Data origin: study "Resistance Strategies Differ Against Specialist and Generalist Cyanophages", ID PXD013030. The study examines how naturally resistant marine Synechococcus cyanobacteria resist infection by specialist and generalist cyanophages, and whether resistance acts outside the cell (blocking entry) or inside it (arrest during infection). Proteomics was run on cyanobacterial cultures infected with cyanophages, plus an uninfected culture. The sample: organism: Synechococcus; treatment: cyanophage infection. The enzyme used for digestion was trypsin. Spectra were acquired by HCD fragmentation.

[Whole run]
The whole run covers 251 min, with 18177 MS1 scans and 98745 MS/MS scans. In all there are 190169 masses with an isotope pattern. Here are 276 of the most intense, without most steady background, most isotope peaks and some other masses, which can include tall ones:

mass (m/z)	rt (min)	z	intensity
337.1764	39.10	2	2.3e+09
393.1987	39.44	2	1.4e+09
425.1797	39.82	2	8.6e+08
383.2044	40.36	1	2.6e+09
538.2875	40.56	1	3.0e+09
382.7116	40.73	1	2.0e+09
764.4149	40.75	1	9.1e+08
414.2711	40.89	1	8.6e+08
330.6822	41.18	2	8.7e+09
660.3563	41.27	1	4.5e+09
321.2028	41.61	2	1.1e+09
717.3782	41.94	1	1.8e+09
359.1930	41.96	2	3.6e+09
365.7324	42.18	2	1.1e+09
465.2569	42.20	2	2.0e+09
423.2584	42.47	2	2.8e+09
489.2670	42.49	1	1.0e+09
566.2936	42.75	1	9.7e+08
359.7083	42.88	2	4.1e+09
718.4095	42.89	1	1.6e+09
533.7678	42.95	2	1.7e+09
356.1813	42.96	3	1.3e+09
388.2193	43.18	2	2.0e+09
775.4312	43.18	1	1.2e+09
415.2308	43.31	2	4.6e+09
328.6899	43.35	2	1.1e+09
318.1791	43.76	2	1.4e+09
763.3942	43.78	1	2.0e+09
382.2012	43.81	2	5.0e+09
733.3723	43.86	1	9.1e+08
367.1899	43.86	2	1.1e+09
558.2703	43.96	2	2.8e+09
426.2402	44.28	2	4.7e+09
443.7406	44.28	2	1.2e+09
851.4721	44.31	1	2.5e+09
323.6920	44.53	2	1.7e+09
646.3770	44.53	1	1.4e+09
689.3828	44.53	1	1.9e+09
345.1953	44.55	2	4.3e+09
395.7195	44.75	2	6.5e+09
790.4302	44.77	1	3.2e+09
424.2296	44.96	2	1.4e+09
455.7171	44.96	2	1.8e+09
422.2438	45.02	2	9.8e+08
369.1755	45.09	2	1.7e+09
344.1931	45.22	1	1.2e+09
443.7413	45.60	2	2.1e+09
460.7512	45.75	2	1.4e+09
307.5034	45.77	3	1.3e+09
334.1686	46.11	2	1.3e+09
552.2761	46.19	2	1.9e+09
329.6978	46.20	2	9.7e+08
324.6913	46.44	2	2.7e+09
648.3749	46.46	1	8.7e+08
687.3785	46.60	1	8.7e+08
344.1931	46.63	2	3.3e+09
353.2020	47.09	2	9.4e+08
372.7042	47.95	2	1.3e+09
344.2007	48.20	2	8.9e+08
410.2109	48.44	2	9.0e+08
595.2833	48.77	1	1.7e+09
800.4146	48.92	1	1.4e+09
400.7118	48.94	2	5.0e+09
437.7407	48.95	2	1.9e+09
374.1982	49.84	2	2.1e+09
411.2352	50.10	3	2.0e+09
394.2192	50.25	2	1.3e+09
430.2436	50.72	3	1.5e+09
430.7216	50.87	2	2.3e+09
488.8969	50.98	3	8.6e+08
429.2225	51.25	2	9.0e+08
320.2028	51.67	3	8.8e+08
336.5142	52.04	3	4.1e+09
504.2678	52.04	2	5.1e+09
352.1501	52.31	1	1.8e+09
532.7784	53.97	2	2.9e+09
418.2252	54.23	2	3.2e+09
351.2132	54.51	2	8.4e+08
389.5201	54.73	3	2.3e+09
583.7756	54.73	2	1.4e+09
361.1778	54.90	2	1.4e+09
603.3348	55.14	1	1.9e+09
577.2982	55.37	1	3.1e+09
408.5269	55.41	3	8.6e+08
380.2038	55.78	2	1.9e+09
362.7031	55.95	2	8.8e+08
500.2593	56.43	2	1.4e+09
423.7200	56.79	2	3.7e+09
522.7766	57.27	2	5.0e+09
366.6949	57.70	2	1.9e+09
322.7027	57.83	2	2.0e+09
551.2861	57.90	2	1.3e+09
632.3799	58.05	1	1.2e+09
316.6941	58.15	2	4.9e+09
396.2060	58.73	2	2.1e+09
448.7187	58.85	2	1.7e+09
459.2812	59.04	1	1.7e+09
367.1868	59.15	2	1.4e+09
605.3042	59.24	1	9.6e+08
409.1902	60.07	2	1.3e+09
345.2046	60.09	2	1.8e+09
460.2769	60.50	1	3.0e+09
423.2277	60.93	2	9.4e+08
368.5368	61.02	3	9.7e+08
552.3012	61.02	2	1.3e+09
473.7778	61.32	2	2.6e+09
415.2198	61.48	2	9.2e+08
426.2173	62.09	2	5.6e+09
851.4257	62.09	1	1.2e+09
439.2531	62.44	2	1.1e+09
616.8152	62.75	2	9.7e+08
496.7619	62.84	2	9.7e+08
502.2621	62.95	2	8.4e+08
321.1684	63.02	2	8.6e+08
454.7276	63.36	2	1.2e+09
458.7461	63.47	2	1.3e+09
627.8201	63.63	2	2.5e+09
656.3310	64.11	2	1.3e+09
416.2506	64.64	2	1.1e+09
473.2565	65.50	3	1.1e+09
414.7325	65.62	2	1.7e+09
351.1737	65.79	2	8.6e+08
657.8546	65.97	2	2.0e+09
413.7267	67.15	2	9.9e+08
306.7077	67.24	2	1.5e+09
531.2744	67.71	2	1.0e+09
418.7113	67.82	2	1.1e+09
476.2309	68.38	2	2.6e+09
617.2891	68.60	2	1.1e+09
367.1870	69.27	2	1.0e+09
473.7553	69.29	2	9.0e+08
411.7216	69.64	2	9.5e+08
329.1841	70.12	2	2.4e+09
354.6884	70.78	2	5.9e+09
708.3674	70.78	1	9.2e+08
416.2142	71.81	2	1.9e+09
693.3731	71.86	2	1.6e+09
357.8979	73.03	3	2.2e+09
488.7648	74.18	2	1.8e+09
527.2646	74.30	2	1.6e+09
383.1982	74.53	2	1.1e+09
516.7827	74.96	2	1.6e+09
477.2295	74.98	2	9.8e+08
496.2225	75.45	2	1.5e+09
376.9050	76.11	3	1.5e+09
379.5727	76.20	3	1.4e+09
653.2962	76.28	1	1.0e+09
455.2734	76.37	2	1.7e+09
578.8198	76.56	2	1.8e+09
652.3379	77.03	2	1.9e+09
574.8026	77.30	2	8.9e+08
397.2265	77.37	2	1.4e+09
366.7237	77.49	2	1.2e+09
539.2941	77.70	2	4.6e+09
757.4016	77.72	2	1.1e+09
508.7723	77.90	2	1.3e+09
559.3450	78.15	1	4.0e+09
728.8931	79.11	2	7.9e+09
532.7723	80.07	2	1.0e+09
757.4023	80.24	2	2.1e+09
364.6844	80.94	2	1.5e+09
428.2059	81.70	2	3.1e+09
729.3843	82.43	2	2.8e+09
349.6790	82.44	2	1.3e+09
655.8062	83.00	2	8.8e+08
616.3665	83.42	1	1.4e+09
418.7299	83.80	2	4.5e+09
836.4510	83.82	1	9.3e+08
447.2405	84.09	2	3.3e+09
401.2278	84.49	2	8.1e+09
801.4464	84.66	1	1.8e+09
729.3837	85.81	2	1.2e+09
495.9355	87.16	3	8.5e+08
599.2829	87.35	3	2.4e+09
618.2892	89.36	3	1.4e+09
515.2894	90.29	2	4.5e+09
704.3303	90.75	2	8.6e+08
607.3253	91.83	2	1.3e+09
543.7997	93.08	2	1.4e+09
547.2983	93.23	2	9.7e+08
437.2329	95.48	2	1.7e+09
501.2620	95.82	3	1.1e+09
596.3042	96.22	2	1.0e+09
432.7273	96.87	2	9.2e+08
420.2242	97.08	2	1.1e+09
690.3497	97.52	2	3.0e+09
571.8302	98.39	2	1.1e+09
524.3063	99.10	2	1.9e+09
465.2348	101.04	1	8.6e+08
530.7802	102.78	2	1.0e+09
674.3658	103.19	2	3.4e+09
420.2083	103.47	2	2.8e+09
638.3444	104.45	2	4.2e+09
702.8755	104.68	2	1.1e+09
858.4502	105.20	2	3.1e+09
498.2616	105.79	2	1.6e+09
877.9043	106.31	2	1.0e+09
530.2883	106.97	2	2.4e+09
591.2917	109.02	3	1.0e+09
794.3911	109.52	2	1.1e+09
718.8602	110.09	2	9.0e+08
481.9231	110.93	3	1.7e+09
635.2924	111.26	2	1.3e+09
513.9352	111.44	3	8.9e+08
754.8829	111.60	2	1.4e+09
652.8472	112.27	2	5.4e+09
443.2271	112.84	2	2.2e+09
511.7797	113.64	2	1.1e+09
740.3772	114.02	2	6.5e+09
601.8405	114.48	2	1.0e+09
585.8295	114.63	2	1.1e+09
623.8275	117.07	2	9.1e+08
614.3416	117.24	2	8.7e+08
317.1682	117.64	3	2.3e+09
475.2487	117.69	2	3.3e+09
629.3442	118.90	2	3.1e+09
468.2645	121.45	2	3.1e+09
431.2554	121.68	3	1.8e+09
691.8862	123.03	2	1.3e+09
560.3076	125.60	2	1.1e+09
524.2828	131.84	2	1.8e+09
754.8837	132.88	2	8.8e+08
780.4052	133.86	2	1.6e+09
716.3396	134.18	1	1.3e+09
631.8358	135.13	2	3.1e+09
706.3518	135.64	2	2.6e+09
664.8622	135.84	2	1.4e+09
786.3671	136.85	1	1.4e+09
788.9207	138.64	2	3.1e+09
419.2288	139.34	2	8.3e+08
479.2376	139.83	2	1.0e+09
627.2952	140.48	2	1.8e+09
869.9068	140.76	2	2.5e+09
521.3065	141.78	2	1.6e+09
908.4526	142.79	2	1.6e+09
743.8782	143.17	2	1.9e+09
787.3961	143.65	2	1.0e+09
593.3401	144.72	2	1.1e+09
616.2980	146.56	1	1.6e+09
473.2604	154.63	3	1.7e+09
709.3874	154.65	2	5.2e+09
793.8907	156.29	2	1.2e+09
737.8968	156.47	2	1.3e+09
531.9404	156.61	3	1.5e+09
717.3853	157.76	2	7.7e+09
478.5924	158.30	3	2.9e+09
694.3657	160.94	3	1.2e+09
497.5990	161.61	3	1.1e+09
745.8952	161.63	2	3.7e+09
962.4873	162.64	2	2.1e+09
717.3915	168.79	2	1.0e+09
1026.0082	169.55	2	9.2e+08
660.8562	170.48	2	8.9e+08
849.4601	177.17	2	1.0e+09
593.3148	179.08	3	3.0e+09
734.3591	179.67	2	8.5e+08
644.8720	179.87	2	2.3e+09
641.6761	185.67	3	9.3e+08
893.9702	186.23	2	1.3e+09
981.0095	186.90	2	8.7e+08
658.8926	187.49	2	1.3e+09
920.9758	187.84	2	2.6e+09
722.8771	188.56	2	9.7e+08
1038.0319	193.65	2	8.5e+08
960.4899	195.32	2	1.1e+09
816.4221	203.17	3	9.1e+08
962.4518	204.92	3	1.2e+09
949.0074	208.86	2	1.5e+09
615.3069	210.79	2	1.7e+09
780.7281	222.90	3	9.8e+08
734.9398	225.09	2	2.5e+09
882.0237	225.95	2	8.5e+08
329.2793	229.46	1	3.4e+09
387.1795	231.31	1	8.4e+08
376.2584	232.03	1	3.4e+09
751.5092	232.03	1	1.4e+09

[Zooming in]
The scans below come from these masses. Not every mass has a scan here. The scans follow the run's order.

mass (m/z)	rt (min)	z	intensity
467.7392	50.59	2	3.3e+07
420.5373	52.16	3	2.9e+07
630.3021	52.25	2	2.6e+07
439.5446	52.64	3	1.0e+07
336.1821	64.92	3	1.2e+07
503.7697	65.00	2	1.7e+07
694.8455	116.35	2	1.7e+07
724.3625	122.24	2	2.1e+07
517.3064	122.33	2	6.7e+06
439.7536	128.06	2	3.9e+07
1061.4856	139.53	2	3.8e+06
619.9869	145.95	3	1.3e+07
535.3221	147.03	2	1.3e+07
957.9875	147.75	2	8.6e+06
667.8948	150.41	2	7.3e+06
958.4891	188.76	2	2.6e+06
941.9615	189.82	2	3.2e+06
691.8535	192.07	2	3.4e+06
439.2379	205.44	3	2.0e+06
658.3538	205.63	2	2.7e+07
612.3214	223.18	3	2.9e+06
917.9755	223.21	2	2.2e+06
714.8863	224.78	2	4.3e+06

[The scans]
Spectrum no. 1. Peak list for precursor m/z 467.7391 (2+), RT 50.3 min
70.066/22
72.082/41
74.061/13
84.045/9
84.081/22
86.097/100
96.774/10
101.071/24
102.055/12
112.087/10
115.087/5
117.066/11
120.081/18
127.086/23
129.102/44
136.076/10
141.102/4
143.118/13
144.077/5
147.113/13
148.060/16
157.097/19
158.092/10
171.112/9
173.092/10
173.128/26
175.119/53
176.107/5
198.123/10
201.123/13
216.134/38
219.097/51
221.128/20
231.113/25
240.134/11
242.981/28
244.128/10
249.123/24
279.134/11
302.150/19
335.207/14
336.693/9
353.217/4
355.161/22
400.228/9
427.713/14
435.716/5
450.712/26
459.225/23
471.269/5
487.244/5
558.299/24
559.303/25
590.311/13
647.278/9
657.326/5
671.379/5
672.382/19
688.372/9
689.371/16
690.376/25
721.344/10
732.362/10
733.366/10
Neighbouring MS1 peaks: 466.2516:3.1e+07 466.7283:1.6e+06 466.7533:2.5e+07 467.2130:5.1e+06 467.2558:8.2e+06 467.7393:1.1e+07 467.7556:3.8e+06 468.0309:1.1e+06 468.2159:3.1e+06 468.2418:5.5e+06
Fragment assignments: imm L/I = 86.097, imm R-NH3 = 112.087, y1-NH3 = 158.092, y1 = 175.119, b4^2 = 244.128, parent-NH3^2 = 459.225, b4 = 487.244, y5 = 590.311, b5 = 647.278, y6 = 721.344
Match: (+57.02)-RMAAC(+57.02)LR
Estimated confidence: low
Competing matches: RM(+57.02)AAC(+57.02)LR [very low]

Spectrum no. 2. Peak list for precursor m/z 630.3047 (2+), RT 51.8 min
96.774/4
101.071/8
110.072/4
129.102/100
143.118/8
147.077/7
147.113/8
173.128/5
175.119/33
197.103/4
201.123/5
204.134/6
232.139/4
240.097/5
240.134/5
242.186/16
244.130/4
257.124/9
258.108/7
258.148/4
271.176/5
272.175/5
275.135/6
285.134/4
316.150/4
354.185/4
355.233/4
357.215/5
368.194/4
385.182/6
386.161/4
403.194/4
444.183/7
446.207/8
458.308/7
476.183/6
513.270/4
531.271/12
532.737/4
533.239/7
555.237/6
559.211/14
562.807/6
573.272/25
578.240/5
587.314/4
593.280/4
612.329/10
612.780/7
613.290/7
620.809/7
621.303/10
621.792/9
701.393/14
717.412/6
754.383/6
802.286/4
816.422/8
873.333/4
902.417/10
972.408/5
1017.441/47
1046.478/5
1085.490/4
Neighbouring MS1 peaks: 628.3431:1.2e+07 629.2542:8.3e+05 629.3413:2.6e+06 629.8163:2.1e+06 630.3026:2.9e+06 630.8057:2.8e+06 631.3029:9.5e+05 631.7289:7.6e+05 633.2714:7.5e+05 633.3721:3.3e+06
Fragment assignments: y1 = 175.119, b2-NH3 = 197.103, y2-NH3 = 271.176, b4 = 444.183, y4 = 458.308, b5 = 559.211, y10-NH3^2 = 593.280, parent-H2O^2 = 621.303, parent-NH3^2 = 621.792, y6 = 701.393, y7 = 816.422, b8 = 873.333, b9 = 972.408, y9 = 1046.478, b10 = 1085.490
Match: GRDDDNEAVIR
Estimated confidence: very high

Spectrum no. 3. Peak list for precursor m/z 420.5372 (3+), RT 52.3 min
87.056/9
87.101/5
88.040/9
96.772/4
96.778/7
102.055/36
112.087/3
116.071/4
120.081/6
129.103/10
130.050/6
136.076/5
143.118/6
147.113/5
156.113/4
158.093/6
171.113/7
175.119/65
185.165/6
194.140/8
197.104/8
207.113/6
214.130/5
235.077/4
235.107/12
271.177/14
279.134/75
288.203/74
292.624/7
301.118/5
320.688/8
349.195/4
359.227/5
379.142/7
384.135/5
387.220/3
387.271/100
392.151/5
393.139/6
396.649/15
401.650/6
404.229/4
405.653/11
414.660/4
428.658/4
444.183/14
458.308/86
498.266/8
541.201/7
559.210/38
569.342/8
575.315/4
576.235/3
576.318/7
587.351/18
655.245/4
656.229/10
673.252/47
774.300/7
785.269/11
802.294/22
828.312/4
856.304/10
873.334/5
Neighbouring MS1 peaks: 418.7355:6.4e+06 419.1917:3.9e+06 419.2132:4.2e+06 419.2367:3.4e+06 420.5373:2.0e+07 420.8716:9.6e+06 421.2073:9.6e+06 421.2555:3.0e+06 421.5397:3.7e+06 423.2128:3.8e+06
Same neutral mass as scan 2, at another charge and at about the same time. The peaks in common include scan 2's b4, b5, b8, y1 and y4.
Fragment assignments: imm N = 87.056, imm D = 88.040, imm E = 102.055, imm R-NH3 = 112.087, int(AV-CO) = 143.118, y1-NH3 = 158.093, int(AV) = 171.113, y1 = 175.119, y3^2 = 194.140, b2-NH3 = 197.104, b2 = 214.130, y2-NH3 = 271.177, y2 = 288.203, y3 = 387.271, b7-NH3^2 = 393.139, b7^2 = 401.650, b8-NH3^2 = 428.658, b4 = 444.183, y4 = 458.308, b5-H2O = 541.201, b5 = 559.210, y5-H2O = 569.342, y5 = 587.351, b6-H2O = 655.245, b6-NH3 = 656.229, b6 = 673.252, a7 = 774.300, b7-NH3 = 785.269, b7 = 802.294, b8-NH3 = 856.304, b8 = 873.334
Match: GRDDDNEAVIR
Estimated confidence: very high

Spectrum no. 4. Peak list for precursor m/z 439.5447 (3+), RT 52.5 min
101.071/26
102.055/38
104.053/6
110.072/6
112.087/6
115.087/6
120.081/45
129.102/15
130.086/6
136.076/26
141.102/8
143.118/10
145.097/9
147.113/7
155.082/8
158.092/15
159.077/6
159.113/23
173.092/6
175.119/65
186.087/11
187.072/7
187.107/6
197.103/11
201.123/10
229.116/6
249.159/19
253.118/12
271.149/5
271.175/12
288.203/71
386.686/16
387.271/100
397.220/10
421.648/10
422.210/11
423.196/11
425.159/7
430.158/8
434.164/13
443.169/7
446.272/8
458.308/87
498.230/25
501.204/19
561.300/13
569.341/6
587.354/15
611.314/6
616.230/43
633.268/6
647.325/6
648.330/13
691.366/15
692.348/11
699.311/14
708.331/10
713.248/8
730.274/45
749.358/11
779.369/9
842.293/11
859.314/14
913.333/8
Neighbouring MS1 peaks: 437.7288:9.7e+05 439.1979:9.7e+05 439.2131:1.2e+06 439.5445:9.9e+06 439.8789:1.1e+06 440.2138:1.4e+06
Relative to scan 2, the neutral mass is about 57.02 Da heavier. Shared peaks include scan 2's y1 and y4. Shifted by that mass: scan 2's b4 to 501.204, b5 to 616.230.
Fragment assignments: imm E = 102.055, imm R-NH3 = 112.087, y1-NH3 = 158.092, y1 = 175.119, b2 = 271.149, y2-NH3 = 271.175, y2 = 288.203, y3 = 387.271, b7-NH3^2 = 421.648, b7^2 = 430.158, y4 = 458.308, b4 = 501.204, y5-H2O = 569.341, y5 = 587.354, b5 = 616.230, b6-NH3 = 713.248, b6 = 730.274, b7-NH3 = 842.293, b7 = 859.314, b8-NH3 = 913.333
Match: (+57.02)-GRDDDNEAVIR
Estimated confidence: low
Competing matches: GRDD(+57.02)DNEAVIR [very low]; GRD(+57.02)DDNEAVIR [very low]

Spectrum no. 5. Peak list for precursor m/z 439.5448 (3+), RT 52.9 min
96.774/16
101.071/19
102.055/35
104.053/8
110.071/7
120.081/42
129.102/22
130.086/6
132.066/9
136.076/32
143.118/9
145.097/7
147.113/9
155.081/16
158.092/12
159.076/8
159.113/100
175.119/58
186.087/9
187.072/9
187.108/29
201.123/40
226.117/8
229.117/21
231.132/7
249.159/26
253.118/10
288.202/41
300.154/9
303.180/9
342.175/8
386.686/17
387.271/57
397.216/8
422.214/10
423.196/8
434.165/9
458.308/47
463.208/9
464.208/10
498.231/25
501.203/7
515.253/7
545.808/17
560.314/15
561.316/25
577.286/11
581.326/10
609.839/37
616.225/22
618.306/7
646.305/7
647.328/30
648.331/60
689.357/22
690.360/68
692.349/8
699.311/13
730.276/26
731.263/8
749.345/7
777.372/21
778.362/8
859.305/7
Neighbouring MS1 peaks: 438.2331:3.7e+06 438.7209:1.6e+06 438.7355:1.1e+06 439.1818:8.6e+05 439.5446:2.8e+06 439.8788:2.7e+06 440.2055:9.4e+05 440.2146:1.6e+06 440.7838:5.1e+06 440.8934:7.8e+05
Fragment assignments: imm E = 102.055, y1-NH3 = 158.092, y1 = 175.119, y2 = 288.202, int(EAV) = 300.154, y3 = 387.271, y4 = 458.308, b4 = 501.203, b5 = 616.225, b6 = 730.276, b7 = 859.305
Match: (+57.02)-GRDDDNEAVIR
Estimated confidence: low
Competing matches: GRDD(+57.02)DNEAVIR [very low]; GRD(+57.02)DDNEAVIR [very low]

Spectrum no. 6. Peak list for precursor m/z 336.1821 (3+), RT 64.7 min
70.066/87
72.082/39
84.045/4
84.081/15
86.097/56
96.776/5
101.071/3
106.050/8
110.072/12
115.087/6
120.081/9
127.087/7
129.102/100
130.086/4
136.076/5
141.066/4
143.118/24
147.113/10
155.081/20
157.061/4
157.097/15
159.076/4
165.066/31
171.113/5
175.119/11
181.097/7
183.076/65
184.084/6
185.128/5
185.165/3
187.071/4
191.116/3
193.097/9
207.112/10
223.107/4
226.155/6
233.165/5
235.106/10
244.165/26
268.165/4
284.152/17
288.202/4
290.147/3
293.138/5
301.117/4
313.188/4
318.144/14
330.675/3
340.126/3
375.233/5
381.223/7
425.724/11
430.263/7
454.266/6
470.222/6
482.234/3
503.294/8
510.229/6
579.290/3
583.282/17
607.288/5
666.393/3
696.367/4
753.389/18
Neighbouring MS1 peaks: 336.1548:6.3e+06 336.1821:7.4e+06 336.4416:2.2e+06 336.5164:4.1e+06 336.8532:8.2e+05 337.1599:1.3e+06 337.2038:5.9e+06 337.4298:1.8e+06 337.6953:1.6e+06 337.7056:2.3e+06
Fragment assignments: imm P = 70.066, imm V = 72.082, imm K-NH3 = 84.081, imm L/I = 86.097, imm H = 110.072, int(PG-CO) = 127.087, a2 = 129.102, y1-NH3 = 130.086, int(GL-CO) = 143.118, y1 = 147.113, int(PG) = 155.081, b2 = 157.097, int(GL) = 171.113, y3^2 = 191.116, a3 = 226.155, y2 = 244.165, int(PGL) = 268.165, y8^3 = 284.152, int(SDH) = 340.126, y3 = 381.223, y8^2 = 425.724, int(PGLSD) = 470.222, y5 = 583.282, int(PGLSDH) = 607.288, y6 = 696.367, y7 = 753.389
Match: GVPGLSDHPK
Estimated confidence: very high

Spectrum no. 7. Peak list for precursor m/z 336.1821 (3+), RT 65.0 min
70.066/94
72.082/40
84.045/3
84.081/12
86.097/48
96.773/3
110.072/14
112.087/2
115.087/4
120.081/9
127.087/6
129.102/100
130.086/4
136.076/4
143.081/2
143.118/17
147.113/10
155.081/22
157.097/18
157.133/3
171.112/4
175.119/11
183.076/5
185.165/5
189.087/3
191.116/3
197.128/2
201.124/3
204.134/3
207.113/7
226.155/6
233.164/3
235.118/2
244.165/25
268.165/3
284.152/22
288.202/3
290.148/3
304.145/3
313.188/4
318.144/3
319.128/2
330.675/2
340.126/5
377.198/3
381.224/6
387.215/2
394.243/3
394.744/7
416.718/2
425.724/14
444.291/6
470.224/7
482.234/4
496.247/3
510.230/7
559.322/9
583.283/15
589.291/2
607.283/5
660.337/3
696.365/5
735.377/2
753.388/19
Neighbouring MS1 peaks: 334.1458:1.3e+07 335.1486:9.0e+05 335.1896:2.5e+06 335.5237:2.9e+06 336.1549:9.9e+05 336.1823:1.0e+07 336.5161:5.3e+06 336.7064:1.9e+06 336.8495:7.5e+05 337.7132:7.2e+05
Same precursor as scan 6 and at about the same time. Recurring here: scan 6's y2, y3, y3^2, y5, y6, y7, y8^2 and y8^3.
Fragment assignments: imm P = 70.066, imm V = 72.082, imm K-NH3 = 84.081, imm L/I = 86.097, imm H = 110.072, int(PG-CO) = 127.087, a2 = 129.102, y1-NH3 = 130.086, int(GL-CO) = 143.118, y1 = 147.113, int(PG) = 155.081, b2 = 157.097, int(GL) = 171.112, y3^2 = 191.116, int(VP) = 197.128, int(LS) = 201.124, a3 = 226.155, int(HP) = 235.118, y2 = 244.165, int(PGL) = 268.165, y8^3 = 284.152, int(SDH) = 340.126, y7^2 = 377.198, y3 = 381.224, y8-H2O^2 = 416.718, y8^2 = 425.724, int(PGLSD) = 470.224, y4 = 496.247, y5 = 583.283, int(PGLSDH) = 607.283, y6 = 696.365, y7-H2O = 735.377, y7 = 753.388
Match: GVPGLSDHPK
Estimated confidence: very high

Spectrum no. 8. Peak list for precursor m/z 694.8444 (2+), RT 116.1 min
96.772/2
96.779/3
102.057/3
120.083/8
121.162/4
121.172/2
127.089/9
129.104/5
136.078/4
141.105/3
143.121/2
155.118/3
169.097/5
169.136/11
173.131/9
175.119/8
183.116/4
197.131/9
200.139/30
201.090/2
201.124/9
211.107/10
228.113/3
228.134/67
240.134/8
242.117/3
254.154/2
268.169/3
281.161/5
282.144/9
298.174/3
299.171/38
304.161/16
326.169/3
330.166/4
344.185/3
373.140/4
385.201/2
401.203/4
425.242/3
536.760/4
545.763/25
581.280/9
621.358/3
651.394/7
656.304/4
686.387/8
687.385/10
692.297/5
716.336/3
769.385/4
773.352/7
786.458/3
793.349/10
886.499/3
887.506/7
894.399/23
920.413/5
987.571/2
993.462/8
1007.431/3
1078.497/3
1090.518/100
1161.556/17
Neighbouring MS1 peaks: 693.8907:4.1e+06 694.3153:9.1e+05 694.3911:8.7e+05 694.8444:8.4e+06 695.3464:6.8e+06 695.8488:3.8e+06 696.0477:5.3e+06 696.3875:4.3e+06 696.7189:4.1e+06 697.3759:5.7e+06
Fragment assignments: int(AP) = 169.097, y1 = 175.119, a2 = 200.139, b2-NH3 = 211.107, b2 = 228.134, b3-H2O = 281.161, b3-NH3 = 282.144, int(PVT) = 298.174, b3 = 299.171, y2 = 304.161, y9-H2O^2 = 536.760, y9^2 = 545.763, y10^2 = 581.280, y5 = 692.297, y6 = 793.349, y7 = 894.399, y8 = 993.462, y9 = 1090.518, y10 = 1161.556
Match: NLAPVTTC(+57.02)LDER
Estimated confidence: very high
Likely also present: SLEAVTVPVAGGASK (2+, m/z 693.39): b2 = 201.124, b3 = 330.166, b4 = 401.203, y8 = 686.387, y10 = 886.499

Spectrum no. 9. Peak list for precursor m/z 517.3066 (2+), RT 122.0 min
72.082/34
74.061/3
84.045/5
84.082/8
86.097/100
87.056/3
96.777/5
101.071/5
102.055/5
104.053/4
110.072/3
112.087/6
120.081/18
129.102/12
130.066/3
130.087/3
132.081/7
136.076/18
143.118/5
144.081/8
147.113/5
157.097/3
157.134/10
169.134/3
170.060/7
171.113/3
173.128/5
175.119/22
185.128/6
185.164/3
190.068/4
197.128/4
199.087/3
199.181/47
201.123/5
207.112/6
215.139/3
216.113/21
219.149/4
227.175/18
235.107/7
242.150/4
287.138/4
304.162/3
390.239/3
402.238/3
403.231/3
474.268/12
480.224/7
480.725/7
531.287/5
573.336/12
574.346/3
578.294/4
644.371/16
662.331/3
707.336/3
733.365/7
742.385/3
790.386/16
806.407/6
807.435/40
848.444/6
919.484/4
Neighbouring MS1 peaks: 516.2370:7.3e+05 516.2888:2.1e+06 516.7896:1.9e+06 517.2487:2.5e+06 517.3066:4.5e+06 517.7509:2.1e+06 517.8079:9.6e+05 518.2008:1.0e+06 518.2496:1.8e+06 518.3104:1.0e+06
Fragment assignments: imm V = 72.082, imm E-H2O = 84.045, imm L/I = 86.097, imm E = 102.055, imm R-NH3 = 112.087, imm Y = 136.076, int(AV-CO) = 143.118, int(AV) = 171.113, y1 = 175.119, a2 = 199.181, int(YA-CO) = 207.112, b2 = 227.175, int(YA) = 235.107, int(AVA) = 242.150, y2-NH3 = 287.138, y2 = 304.162, b3 = 390.239, y3 = 403.231, y4 = 474.268, y5 = 573.336, y6 = 644.371, y7 = 807.435
Match: LIYAVAVER
Estimated confidence: very high

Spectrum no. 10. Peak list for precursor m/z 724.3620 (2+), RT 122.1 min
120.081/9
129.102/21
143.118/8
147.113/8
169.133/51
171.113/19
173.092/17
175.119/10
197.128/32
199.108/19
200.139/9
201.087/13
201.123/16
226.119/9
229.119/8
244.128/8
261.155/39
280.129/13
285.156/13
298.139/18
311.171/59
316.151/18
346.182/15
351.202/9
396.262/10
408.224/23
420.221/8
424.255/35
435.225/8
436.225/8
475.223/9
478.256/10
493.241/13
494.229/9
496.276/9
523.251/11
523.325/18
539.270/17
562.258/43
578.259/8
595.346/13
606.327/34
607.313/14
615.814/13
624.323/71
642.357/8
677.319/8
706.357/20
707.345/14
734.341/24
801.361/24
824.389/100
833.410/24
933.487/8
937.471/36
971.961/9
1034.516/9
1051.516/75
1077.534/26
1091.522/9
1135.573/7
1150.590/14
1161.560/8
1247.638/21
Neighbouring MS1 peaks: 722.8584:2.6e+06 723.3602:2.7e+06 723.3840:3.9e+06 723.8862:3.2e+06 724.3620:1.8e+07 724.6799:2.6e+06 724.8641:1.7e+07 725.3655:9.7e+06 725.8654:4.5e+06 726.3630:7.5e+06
Fragment assignments: int(PV-CO) = 169.133, a2 = 173.092, y1 = 175.119, int(PV) = 197.128, b2 = 201.087, b3-H2O = 280.129, b3 = 298.139, int(PVN) = 311.171, y3 = 346.182, int(PVNL) = 424.255, y4 = 475.223, b5-H2O = 493.241, b5-NH3 = 494.229, int(PVNLV) = 523.325, y5 = 562.258, b6-H2O = 606.327, b6-NH3 = 607.313, y11-NH3^2 = 615.814, y7 = 824.389, y8 = 937.471, y9 = 1051.516, y10 = 1150.590, y11 = 1247.638
Match: EAPVNLVYSEGNR
Estimated confidence: very high

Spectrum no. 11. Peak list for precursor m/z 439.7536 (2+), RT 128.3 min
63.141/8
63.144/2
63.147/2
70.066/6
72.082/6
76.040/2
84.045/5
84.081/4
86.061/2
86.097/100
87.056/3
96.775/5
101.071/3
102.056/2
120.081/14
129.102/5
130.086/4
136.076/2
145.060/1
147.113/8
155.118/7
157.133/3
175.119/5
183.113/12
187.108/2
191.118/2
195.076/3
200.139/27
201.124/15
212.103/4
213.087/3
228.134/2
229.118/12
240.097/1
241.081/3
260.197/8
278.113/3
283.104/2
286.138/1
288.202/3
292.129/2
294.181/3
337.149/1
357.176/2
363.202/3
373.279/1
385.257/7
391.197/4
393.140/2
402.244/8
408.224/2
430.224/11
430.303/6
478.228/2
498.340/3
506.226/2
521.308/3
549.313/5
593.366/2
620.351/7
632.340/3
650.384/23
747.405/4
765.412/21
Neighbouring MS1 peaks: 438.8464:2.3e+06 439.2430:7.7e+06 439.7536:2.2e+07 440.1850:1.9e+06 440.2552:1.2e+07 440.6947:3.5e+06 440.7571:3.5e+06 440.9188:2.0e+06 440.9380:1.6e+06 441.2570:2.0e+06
Fragment assignments: imm K-NH3 = 84.081, imm L/I = 86.097, y1-H2O = 129.102, y1-NH3 = 130.086, imm Y = 136.076, y1 = 147.113, a2 = 201.124, b2 = 229.118, y2 = 260.197, int(GYG) = 278.113, b3 = 286.138, y3 = 373.279, int(GYGL) = 391.197, int(DGYG) = 393.140, y4 = 430.303, a5 = 478.228, b5 = 506.226, y5 = 593.366, y6 = 650.384, y7-H2O = 747.405, y7 = 765.412
Match: LDGYGLLK
Estimated confidence: very high

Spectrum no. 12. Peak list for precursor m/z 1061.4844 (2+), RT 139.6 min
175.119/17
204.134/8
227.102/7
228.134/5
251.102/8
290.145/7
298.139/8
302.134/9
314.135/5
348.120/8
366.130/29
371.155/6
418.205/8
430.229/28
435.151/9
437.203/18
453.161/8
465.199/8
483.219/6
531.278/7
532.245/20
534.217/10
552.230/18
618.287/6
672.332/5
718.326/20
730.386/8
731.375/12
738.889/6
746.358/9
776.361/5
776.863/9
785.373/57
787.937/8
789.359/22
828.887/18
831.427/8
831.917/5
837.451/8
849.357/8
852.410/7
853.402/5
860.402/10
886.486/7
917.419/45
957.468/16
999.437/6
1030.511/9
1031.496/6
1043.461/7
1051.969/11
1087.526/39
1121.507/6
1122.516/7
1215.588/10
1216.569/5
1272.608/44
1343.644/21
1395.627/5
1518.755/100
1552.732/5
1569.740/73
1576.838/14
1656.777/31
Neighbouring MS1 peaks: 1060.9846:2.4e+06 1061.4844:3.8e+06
Fragment assignments: y1 = 175.119, int(PE) = 227.102, int(GLG) = 228.134, b2 = 251.102, y2 = 290.145, int(PEA) = 298.139, int(SDV) = 302.134, int(SPE) = 314.135, b3-H2O = 348.120, b3 = 366.130, y3 = 418.205, a4 = 437.203, b4 = 465.199, int(PEAGQ) = 483.219, y4 = 532.245, b5-H2O = 534.217, b5 = 552.230, y13^2 = 672.332, y5 = 718.326, y15-H2O^2 = 776.361, y15-NH3^2 = 776.863, y15^2 = 785.373, y6 = 789.359, y16^2 = 828.887, b8 = 849.357, y7 = 860.402, y8 = 917.419, y9 = 1030.511, parent-H2O^2 = 1051.969, y10 = 1087.526, y11 = 1215.588, y12 = 1272.608, y13 = 1343.644, y15 = 1569.740, y16 = 1656.777
Match: YSDVSPEAGQGLGAAWNQDR selected as M+1
Estimated confidence: very high

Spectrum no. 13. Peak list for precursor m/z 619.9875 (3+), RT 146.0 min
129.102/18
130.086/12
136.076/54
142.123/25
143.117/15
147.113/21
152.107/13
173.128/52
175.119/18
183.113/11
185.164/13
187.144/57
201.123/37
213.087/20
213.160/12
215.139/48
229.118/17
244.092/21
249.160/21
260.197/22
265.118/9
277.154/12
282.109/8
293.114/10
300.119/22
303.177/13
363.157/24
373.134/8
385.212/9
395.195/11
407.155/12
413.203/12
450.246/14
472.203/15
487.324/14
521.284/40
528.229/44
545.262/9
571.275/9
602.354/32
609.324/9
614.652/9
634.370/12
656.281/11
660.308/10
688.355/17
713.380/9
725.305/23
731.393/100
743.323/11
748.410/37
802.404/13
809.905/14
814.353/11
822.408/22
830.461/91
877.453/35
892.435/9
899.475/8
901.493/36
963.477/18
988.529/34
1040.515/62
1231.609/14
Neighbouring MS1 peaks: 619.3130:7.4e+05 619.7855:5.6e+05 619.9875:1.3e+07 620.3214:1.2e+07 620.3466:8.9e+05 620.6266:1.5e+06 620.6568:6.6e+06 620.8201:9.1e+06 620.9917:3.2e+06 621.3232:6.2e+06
Fragment assignments: y1-H2O = 129.102, y1-NH3 = 130.086, y1 = 147.113, a2 = 187.144, b2 = 215.139, y2 = 260.197, int(PDS-H2O) = 282.109, int(PDS) = 300.119, int(EDQ) = 373.134, int(PDSI) = 413.203, int(VEDQ) = 472.203, y4 = 487.324, int(PDSID) = 528.229, y5 = 602.354, b6-H2O = 609.324, y6-H2O = 713.380, y6 = 731.393, y15^2 = 822.408, y7 = 830.461, y8 = 901.493, y9 = 988.529, y11 = 1231.609
Match: LTPDSIDQSAVEDQVIK
Estimated confidence: very high
Likely also present: SIYENIAFGAR (2+, m/z 620.82): y1 = 175.119, b2 = 201.123, y3 = 303.177, y4 = 450.246, y5 = 521.284, y6 = 634.370, y7 = 748.410, y8 = 877.453, y9 = 1040.515

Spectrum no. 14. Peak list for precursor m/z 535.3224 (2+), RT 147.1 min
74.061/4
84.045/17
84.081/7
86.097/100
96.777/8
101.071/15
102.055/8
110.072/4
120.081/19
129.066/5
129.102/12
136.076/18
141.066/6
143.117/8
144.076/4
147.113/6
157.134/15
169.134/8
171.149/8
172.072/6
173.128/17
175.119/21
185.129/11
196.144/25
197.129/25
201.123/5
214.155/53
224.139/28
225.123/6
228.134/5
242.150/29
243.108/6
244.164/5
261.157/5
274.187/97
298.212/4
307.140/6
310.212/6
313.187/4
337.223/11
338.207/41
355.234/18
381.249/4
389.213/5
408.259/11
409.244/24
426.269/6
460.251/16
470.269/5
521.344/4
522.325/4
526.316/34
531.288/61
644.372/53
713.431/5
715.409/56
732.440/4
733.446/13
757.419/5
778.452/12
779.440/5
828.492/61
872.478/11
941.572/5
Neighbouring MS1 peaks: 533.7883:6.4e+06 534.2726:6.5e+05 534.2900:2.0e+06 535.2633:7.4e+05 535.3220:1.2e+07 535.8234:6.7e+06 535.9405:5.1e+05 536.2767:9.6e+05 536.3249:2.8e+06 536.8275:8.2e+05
Fragment assignments: imm Q-NH3 = 84.045, imm L/I = 86.097, a1 = 101.071, int(LA-CO) = 157.134, y1 = 175.119, int(LA) = 185.129, a2 = 214.155, b2-H2O = 224.139, b2-NH3 = 225.123, b2 = 242.150, y2 = 274.187, int(LLA) = 298.212, b3-H2O = 337.223, b3-NH3 = 338.207, b3 = 355.234, y3 = 389.213, b4-H2O = 408.259, b4-NH3 = 409.244, b4 = 426.269, y4 = 460.251, b5-H2O = 521.344, b5-NH3 = 522.325, parent-H2O^2 = 526.316, y5 = 531.288, y6 = 644.372, y7 = 715.409, b8-H2O = 778.452, y8 = 828.492, y9 = 941.572
Match: QLLALAADVR
Estimated confidence: very high

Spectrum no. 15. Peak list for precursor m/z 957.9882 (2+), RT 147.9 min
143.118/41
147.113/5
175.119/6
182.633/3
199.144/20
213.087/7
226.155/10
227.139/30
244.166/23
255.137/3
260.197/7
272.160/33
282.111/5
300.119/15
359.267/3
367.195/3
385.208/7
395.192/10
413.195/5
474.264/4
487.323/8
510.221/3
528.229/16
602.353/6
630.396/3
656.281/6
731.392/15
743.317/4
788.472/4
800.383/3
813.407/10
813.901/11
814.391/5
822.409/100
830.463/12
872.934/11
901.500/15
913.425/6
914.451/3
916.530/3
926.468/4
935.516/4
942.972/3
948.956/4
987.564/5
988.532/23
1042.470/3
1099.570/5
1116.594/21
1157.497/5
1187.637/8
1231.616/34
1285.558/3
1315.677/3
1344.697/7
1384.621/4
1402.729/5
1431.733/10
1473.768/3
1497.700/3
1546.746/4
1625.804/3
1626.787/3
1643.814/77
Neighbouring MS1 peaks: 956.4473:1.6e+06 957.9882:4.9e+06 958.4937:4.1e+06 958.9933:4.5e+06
Relative to scan 13, the neutral mass is about 57.02 Da heavier. The peaks in common include that scan's y4, y5, y6, y7, y8, y9, y11 and y15^2. Moved by the same mass: scan 13's b2 to 272.160.
Fragment assignments: a1 = 143.118, y1 = 147.113, int(PD) = 213.087, a2 = 244.166, y2 = 260.197, b2 = 272.160, int(PDS-H2O) = 282.111, int(PDS) = 300.119, y3 = 359.267, y4 = 487.323, int(PDSID) = 528.229, y5 = 602.353, y6 = 731.392, y15-H2O^2 = 813.407, y15-NH3^2 = 813.901, y15^2 = 822.409, y7 = 830.463, y16^2 = 872.934, y8 = 901.500, y9 = 988.532, y10-NH3 = 1099.570, y10 = 1116.594, y11 = 1231.616, y12 = 1344.697, y13 = 1431.733, y15-H2O = 1625.804, y15-NH3 = 1626.787, y15 = 1643.814
Match: (+57.02)-LTPDSIDQSAVEDQVIK
Estimated confidence: moderate

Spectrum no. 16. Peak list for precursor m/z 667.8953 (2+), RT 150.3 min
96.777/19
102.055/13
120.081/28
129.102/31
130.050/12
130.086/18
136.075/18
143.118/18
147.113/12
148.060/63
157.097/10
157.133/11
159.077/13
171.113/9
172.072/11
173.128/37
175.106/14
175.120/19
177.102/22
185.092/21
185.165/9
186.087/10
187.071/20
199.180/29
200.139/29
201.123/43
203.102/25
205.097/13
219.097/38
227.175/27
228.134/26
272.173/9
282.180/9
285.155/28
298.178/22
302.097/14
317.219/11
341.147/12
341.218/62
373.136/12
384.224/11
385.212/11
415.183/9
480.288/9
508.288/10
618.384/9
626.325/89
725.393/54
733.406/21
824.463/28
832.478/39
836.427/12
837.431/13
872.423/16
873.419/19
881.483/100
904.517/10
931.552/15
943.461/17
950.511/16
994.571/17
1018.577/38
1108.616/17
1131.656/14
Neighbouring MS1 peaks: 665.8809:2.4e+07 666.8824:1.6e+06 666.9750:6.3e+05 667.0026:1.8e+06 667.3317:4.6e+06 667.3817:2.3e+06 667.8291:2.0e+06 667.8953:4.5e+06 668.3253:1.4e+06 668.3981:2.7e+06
Fragment assignments: imm E = 102.055, y1 = 175.120, a2 = 199.180, b2 = 227.175, y2 = 272.173, int(NLG) = 285.155, b3 = 341.218, int(NLGV) = 384.224, y5 = 626.325, y6 = 725.393, y7 = 824.463, y8 = 881.483, y9 = 994.571, y10 = 1108.616
Match: LLNLGVVPEQPR
Estimated confidence: very high

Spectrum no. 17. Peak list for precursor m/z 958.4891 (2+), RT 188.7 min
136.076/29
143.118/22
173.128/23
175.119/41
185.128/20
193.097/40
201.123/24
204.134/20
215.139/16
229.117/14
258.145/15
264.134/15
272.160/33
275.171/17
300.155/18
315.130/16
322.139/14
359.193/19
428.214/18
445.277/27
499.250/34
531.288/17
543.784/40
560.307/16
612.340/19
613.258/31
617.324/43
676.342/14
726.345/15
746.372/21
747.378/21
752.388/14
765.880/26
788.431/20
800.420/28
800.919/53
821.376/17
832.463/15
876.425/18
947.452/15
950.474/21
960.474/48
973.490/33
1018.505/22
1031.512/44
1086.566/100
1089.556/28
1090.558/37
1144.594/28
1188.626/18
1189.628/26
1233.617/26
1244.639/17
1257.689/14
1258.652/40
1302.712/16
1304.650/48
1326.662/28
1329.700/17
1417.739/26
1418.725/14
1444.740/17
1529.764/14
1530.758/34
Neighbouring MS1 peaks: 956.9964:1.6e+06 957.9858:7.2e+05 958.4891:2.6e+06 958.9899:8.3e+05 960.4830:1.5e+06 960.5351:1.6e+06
Fragment assignments: b2 = 185.128, y2 = 204.134, y3-NH3 = 258.145, a3 = 272.160, y3 = 275.171, b3 = 300.155, int(DQA) = 315.130, b4 = 428.214, y5 = 445.277, b5 = 499.250, y6 = 560.307, b6 = 612.340, y7 = 617.324, y8 = 746.372, y10 = 973.490, y12 = 1233.617, y13 = 1304.650, y14 = 1417.739
Match: ALDQALAM(+15.99)LNLEGN(+0.98)GLAGK
Estimated confidence: very high

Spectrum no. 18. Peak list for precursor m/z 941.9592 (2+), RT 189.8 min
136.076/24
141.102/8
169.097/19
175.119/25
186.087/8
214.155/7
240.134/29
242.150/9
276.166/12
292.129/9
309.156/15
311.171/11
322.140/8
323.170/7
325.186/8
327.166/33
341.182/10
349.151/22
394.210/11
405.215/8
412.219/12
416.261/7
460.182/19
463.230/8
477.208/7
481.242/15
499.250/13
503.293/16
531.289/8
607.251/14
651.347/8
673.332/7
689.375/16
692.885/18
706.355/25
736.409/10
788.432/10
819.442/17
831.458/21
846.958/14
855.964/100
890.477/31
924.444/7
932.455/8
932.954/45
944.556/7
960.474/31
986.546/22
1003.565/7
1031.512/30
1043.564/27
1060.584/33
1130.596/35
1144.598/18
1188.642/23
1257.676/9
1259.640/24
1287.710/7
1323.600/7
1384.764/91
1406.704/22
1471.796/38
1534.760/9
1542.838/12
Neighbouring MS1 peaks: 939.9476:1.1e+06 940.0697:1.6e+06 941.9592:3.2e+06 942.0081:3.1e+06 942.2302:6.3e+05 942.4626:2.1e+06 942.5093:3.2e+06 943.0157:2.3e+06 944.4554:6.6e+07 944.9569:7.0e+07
Fragment assignments: imm Y = 136.076, y1 = 175.119, b2 = 186.087, int(GLA) = 242.150, b3 = 349.151, y4 = 416.261, b4-NH3 = 460.182, b4 = 477.208, y5 = 503.293, b5-NH3 = 607.251, y6 = 689.375, parent-H2O^2 = 932.954, y9 = 986.546, y10 = 1043.564, y11 = 1130.596, y12 = 1259.640, y13 = 1406.704, y14 = 1534.760
Match: QGYQFESGPSLWSGLAR
Estimated confidence: very high

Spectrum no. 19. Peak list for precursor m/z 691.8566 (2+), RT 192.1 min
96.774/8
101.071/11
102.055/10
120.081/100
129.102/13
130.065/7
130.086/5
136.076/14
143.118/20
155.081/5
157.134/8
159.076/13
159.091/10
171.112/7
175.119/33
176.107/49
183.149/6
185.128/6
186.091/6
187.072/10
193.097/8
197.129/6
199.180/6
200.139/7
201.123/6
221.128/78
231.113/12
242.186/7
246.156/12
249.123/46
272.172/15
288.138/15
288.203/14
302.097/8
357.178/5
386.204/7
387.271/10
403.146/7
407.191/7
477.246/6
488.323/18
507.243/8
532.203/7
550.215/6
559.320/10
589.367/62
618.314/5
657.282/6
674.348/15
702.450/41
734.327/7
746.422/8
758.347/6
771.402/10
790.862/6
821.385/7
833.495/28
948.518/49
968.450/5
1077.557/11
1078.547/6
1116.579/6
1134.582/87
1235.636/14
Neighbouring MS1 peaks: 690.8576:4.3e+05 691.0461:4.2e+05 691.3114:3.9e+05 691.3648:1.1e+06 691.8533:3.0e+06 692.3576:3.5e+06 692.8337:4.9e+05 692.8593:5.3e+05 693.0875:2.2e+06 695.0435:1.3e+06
Fragment assignments: imm E = 102.055, imm F = 120.081, int(TG) = 159.076, y1 = 175.119, int(GE) = 187.072, int(TV) = 201.123, a2 = 221.128, b2-H2O = 231.113, b2 = 249.123, b3-H2O = 288.138, y2 = 288.203, int(GED) = 302.097, y3 = 387.271, int(TGED) = 403.146, y4 = 488.323, b5-H2O = 532.203, b5 = 550.215, y5 = 589.367, y11^2 = 618.314, y6 = 702.450, y7 = 833.495, y8 = 948.518, y9 = 1077.557, y10-H2O = 1116.579, y10 = 1134.582, y11 = 1235.636
Match: FTGEDMLTTVLR
Estimated confidence: very high

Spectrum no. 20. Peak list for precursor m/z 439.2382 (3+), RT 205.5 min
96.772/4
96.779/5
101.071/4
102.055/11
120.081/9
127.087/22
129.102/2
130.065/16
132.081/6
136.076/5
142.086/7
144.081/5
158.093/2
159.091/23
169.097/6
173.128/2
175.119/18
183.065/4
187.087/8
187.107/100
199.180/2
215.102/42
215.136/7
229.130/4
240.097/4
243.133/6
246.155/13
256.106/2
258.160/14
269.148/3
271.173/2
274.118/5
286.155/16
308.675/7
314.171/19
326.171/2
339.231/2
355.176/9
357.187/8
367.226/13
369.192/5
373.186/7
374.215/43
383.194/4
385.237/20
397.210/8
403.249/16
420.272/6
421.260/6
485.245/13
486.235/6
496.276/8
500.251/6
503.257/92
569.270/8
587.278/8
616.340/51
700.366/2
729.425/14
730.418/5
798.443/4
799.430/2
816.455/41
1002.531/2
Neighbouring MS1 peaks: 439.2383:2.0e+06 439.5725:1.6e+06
Fragment assignments: imm Q = 101.071, imm E = 102.055, y1-NH3 = 158.093, imm W = 159.091, y1 = 175.119, a2 = 187.107, b2 = 215.102, y2-NH3 = 229.130, int(LE) = 243.133, y2 = 246.155, int(WS-H2O) = 256.106, int(VW-CO) = 258.160, int(WS) = 274.118, int(VW) = 286.155, y5^2 = 308.675, b3 = 314.171, int(VWS-H2O) = 355.176, y3-NH3 = 357.187, int(VWS) = 373.186, y3 = 374.215, y4-H2O = 485.245, y4-NH3 = 486.235, b4 = 500.251, y4 = 503.257, b5-H2O = 569.270, b5 = 587.278, y5 = 616.340, b6 = 700.366, y6 = 729.425, y7-H2O = 798.443, y7-NH3 = 799.430, y7 = 816.455, y8 = 1002.531
Match: DVVWSLLEQAR
Estimated confidence: very high

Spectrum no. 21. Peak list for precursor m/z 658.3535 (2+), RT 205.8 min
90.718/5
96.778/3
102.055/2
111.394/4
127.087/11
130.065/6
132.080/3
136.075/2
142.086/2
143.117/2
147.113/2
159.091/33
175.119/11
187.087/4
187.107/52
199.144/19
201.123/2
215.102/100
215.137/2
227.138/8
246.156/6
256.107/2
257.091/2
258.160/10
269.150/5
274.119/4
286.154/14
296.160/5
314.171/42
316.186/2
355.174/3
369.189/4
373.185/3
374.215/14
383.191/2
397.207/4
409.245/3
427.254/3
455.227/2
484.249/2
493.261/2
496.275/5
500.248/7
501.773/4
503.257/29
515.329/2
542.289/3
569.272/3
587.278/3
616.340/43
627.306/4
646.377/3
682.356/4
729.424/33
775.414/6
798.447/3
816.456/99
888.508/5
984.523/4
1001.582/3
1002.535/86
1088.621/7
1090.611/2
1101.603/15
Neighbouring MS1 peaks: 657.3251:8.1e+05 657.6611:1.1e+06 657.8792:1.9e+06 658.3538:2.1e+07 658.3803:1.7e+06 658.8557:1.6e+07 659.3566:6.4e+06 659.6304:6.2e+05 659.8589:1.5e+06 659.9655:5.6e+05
Same neutral mass as scan 20, at another charge and at about the same time. Shared peaks include scan 20's y1, y2, y3, y4, y5, y6, y7 and y8.
Fragment assignments: imm E = 102.055, imm W = 159.091, y1 = 175.119, a2 = 187.107, int(VV) = 199.144, int(SL) = 201.123, b2 = 215.102, y2 = 246.156, int(WS-H2O) = 256.107, int(VW-CO) = 258.160, int(WS) = 274.119, int(VW) = 286.154, b3-H2O = 296.160, b3 = 314.171, int(VWS-H2O) = 355.174, int(VWS) = 373.185, y3 = 374.215, y8-NH3^2 = 493.261, b4 = 500.248, y8^2 = 501.773, y4 = 503.257, b5-H2O = 569.272, b5 = 587.278, y5 = 616.340, b6-H2O = 682.356, y6 = 729.424, y7-H2O = 798.447, y7 = 816.456, y8-H2O = 984.523, y8 = 1002.535, y9 = 1101.603
Match: DVVWSLLEQAR
Estimated confidence: very high

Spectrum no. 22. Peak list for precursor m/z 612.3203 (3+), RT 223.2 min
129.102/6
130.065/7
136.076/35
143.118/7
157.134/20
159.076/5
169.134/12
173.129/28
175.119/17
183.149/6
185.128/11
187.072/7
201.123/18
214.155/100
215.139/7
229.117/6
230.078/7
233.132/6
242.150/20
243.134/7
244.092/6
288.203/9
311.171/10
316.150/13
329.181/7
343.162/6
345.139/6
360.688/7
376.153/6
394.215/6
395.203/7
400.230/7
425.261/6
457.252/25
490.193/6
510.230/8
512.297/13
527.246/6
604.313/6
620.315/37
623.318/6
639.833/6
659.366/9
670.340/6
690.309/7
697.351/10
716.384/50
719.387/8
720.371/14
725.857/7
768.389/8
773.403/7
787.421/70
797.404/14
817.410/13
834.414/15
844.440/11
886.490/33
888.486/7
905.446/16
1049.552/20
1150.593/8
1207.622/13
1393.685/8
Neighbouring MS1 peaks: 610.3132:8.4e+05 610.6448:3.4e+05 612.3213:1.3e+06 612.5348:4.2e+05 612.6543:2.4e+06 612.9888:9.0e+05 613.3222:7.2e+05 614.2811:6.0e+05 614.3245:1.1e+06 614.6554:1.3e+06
Fragment assignments: imm Y = 136.076, y1 = 175.119, a2 = 215.139, b2 = 243.134, y3 = 400.230, y4 = 457.252, y5 = 620.315, b6 = 670.340, y6 = 719.387, b7 = 817.410, y7 = 834.414, y8 = 905.446
Match: LEAIDQFLADVYGPQR
Estimated confidence: high

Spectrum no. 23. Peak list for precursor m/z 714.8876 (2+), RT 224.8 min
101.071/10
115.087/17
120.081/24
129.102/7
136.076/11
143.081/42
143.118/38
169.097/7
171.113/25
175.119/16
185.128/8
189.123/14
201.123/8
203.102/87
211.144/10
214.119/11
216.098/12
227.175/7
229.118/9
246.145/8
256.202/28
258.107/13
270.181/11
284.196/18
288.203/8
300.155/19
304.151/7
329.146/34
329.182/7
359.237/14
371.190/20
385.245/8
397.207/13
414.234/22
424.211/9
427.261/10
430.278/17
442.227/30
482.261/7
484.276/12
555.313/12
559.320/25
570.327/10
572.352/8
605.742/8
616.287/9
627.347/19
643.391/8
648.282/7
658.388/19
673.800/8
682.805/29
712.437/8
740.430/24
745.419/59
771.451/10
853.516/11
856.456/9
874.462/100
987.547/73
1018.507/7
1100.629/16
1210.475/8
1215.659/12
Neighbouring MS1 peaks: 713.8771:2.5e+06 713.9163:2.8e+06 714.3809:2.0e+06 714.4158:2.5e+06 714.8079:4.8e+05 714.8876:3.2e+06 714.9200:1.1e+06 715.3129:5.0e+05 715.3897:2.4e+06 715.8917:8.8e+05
Fragment assignments: a2 = 115.087, b2 = 143.081, y1 = 175.119, int(AL) = 185.128, int(DL-CO) = 201.123, b3 = 214.119, int(LL) = 227.175, int(DL) = 229.118, int(AAD) = 258.107, y2 = 288.203, int(ADL) = 300.155, b4 = 329.146, y3 = 359.237, int(AADL) = 371.190, a5 = 414.234, y4 = 430.278, b5 = 442.227, b6 = 555.313, y5 = 559.320, y6 = 658.388, y7 = 745.419, y8-H2O = 856.456, y8 = 874.462, y9 = 987.547, y10 = 1100.629, y11 = 1215.659
Match: AAADLLESVEAALR
Estimated confidence: very high

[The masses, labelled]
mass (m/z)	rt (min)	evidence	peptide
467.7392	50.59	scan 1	(+57.02)-RMAAC(+57.02)LR (uncertain)
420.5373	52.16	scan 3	GRDDDNEAVIR
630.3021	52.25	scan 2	GRDDDNEAVIR
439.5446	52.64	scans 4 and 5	(+57.02)-GRDDDNEAVIR (uncertain)
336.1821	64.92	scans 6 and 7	GVPGLSDHPK
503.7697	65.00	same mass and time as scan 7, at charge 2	GVPGLSDHPK
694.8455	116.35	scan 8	NLAPVTTC(+57.02)LDER
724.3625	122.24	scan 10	EAPVNLVYSEGNR
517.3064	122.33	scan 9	LIYAVAVER
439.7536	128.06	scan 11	LDGYGLLK
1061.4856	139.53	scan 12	YSDVSPEAGQGLGAAWNQDR selected as M+1
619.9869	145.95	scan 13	LTPDSIDQSAVEDQVIK
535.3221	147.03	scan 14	QLLALAADVR
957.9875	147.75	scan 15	(+57.02)-LTPDSIDQSAVEDQVIK (uncertain)
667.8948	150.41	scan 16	LLNLGVVPEQPR
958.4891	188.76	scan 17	ALDQALAM(+15.99)LNLEGN(+0.98)GLAGK
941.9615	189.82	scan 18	QGYQFESGPSLWSGLAR
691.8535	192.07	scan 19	FTGEDMLTTVLR
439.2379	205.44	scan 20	DVVWSLLEQAR
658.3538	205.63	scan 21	DVVWSLLEQAR
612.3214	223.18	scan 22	LEAIDQFLADVYGPQR
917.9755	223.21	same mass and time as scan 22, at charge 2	LEAIDQFLADVYGPQR
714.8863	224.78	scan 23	AAADLLESVEAALR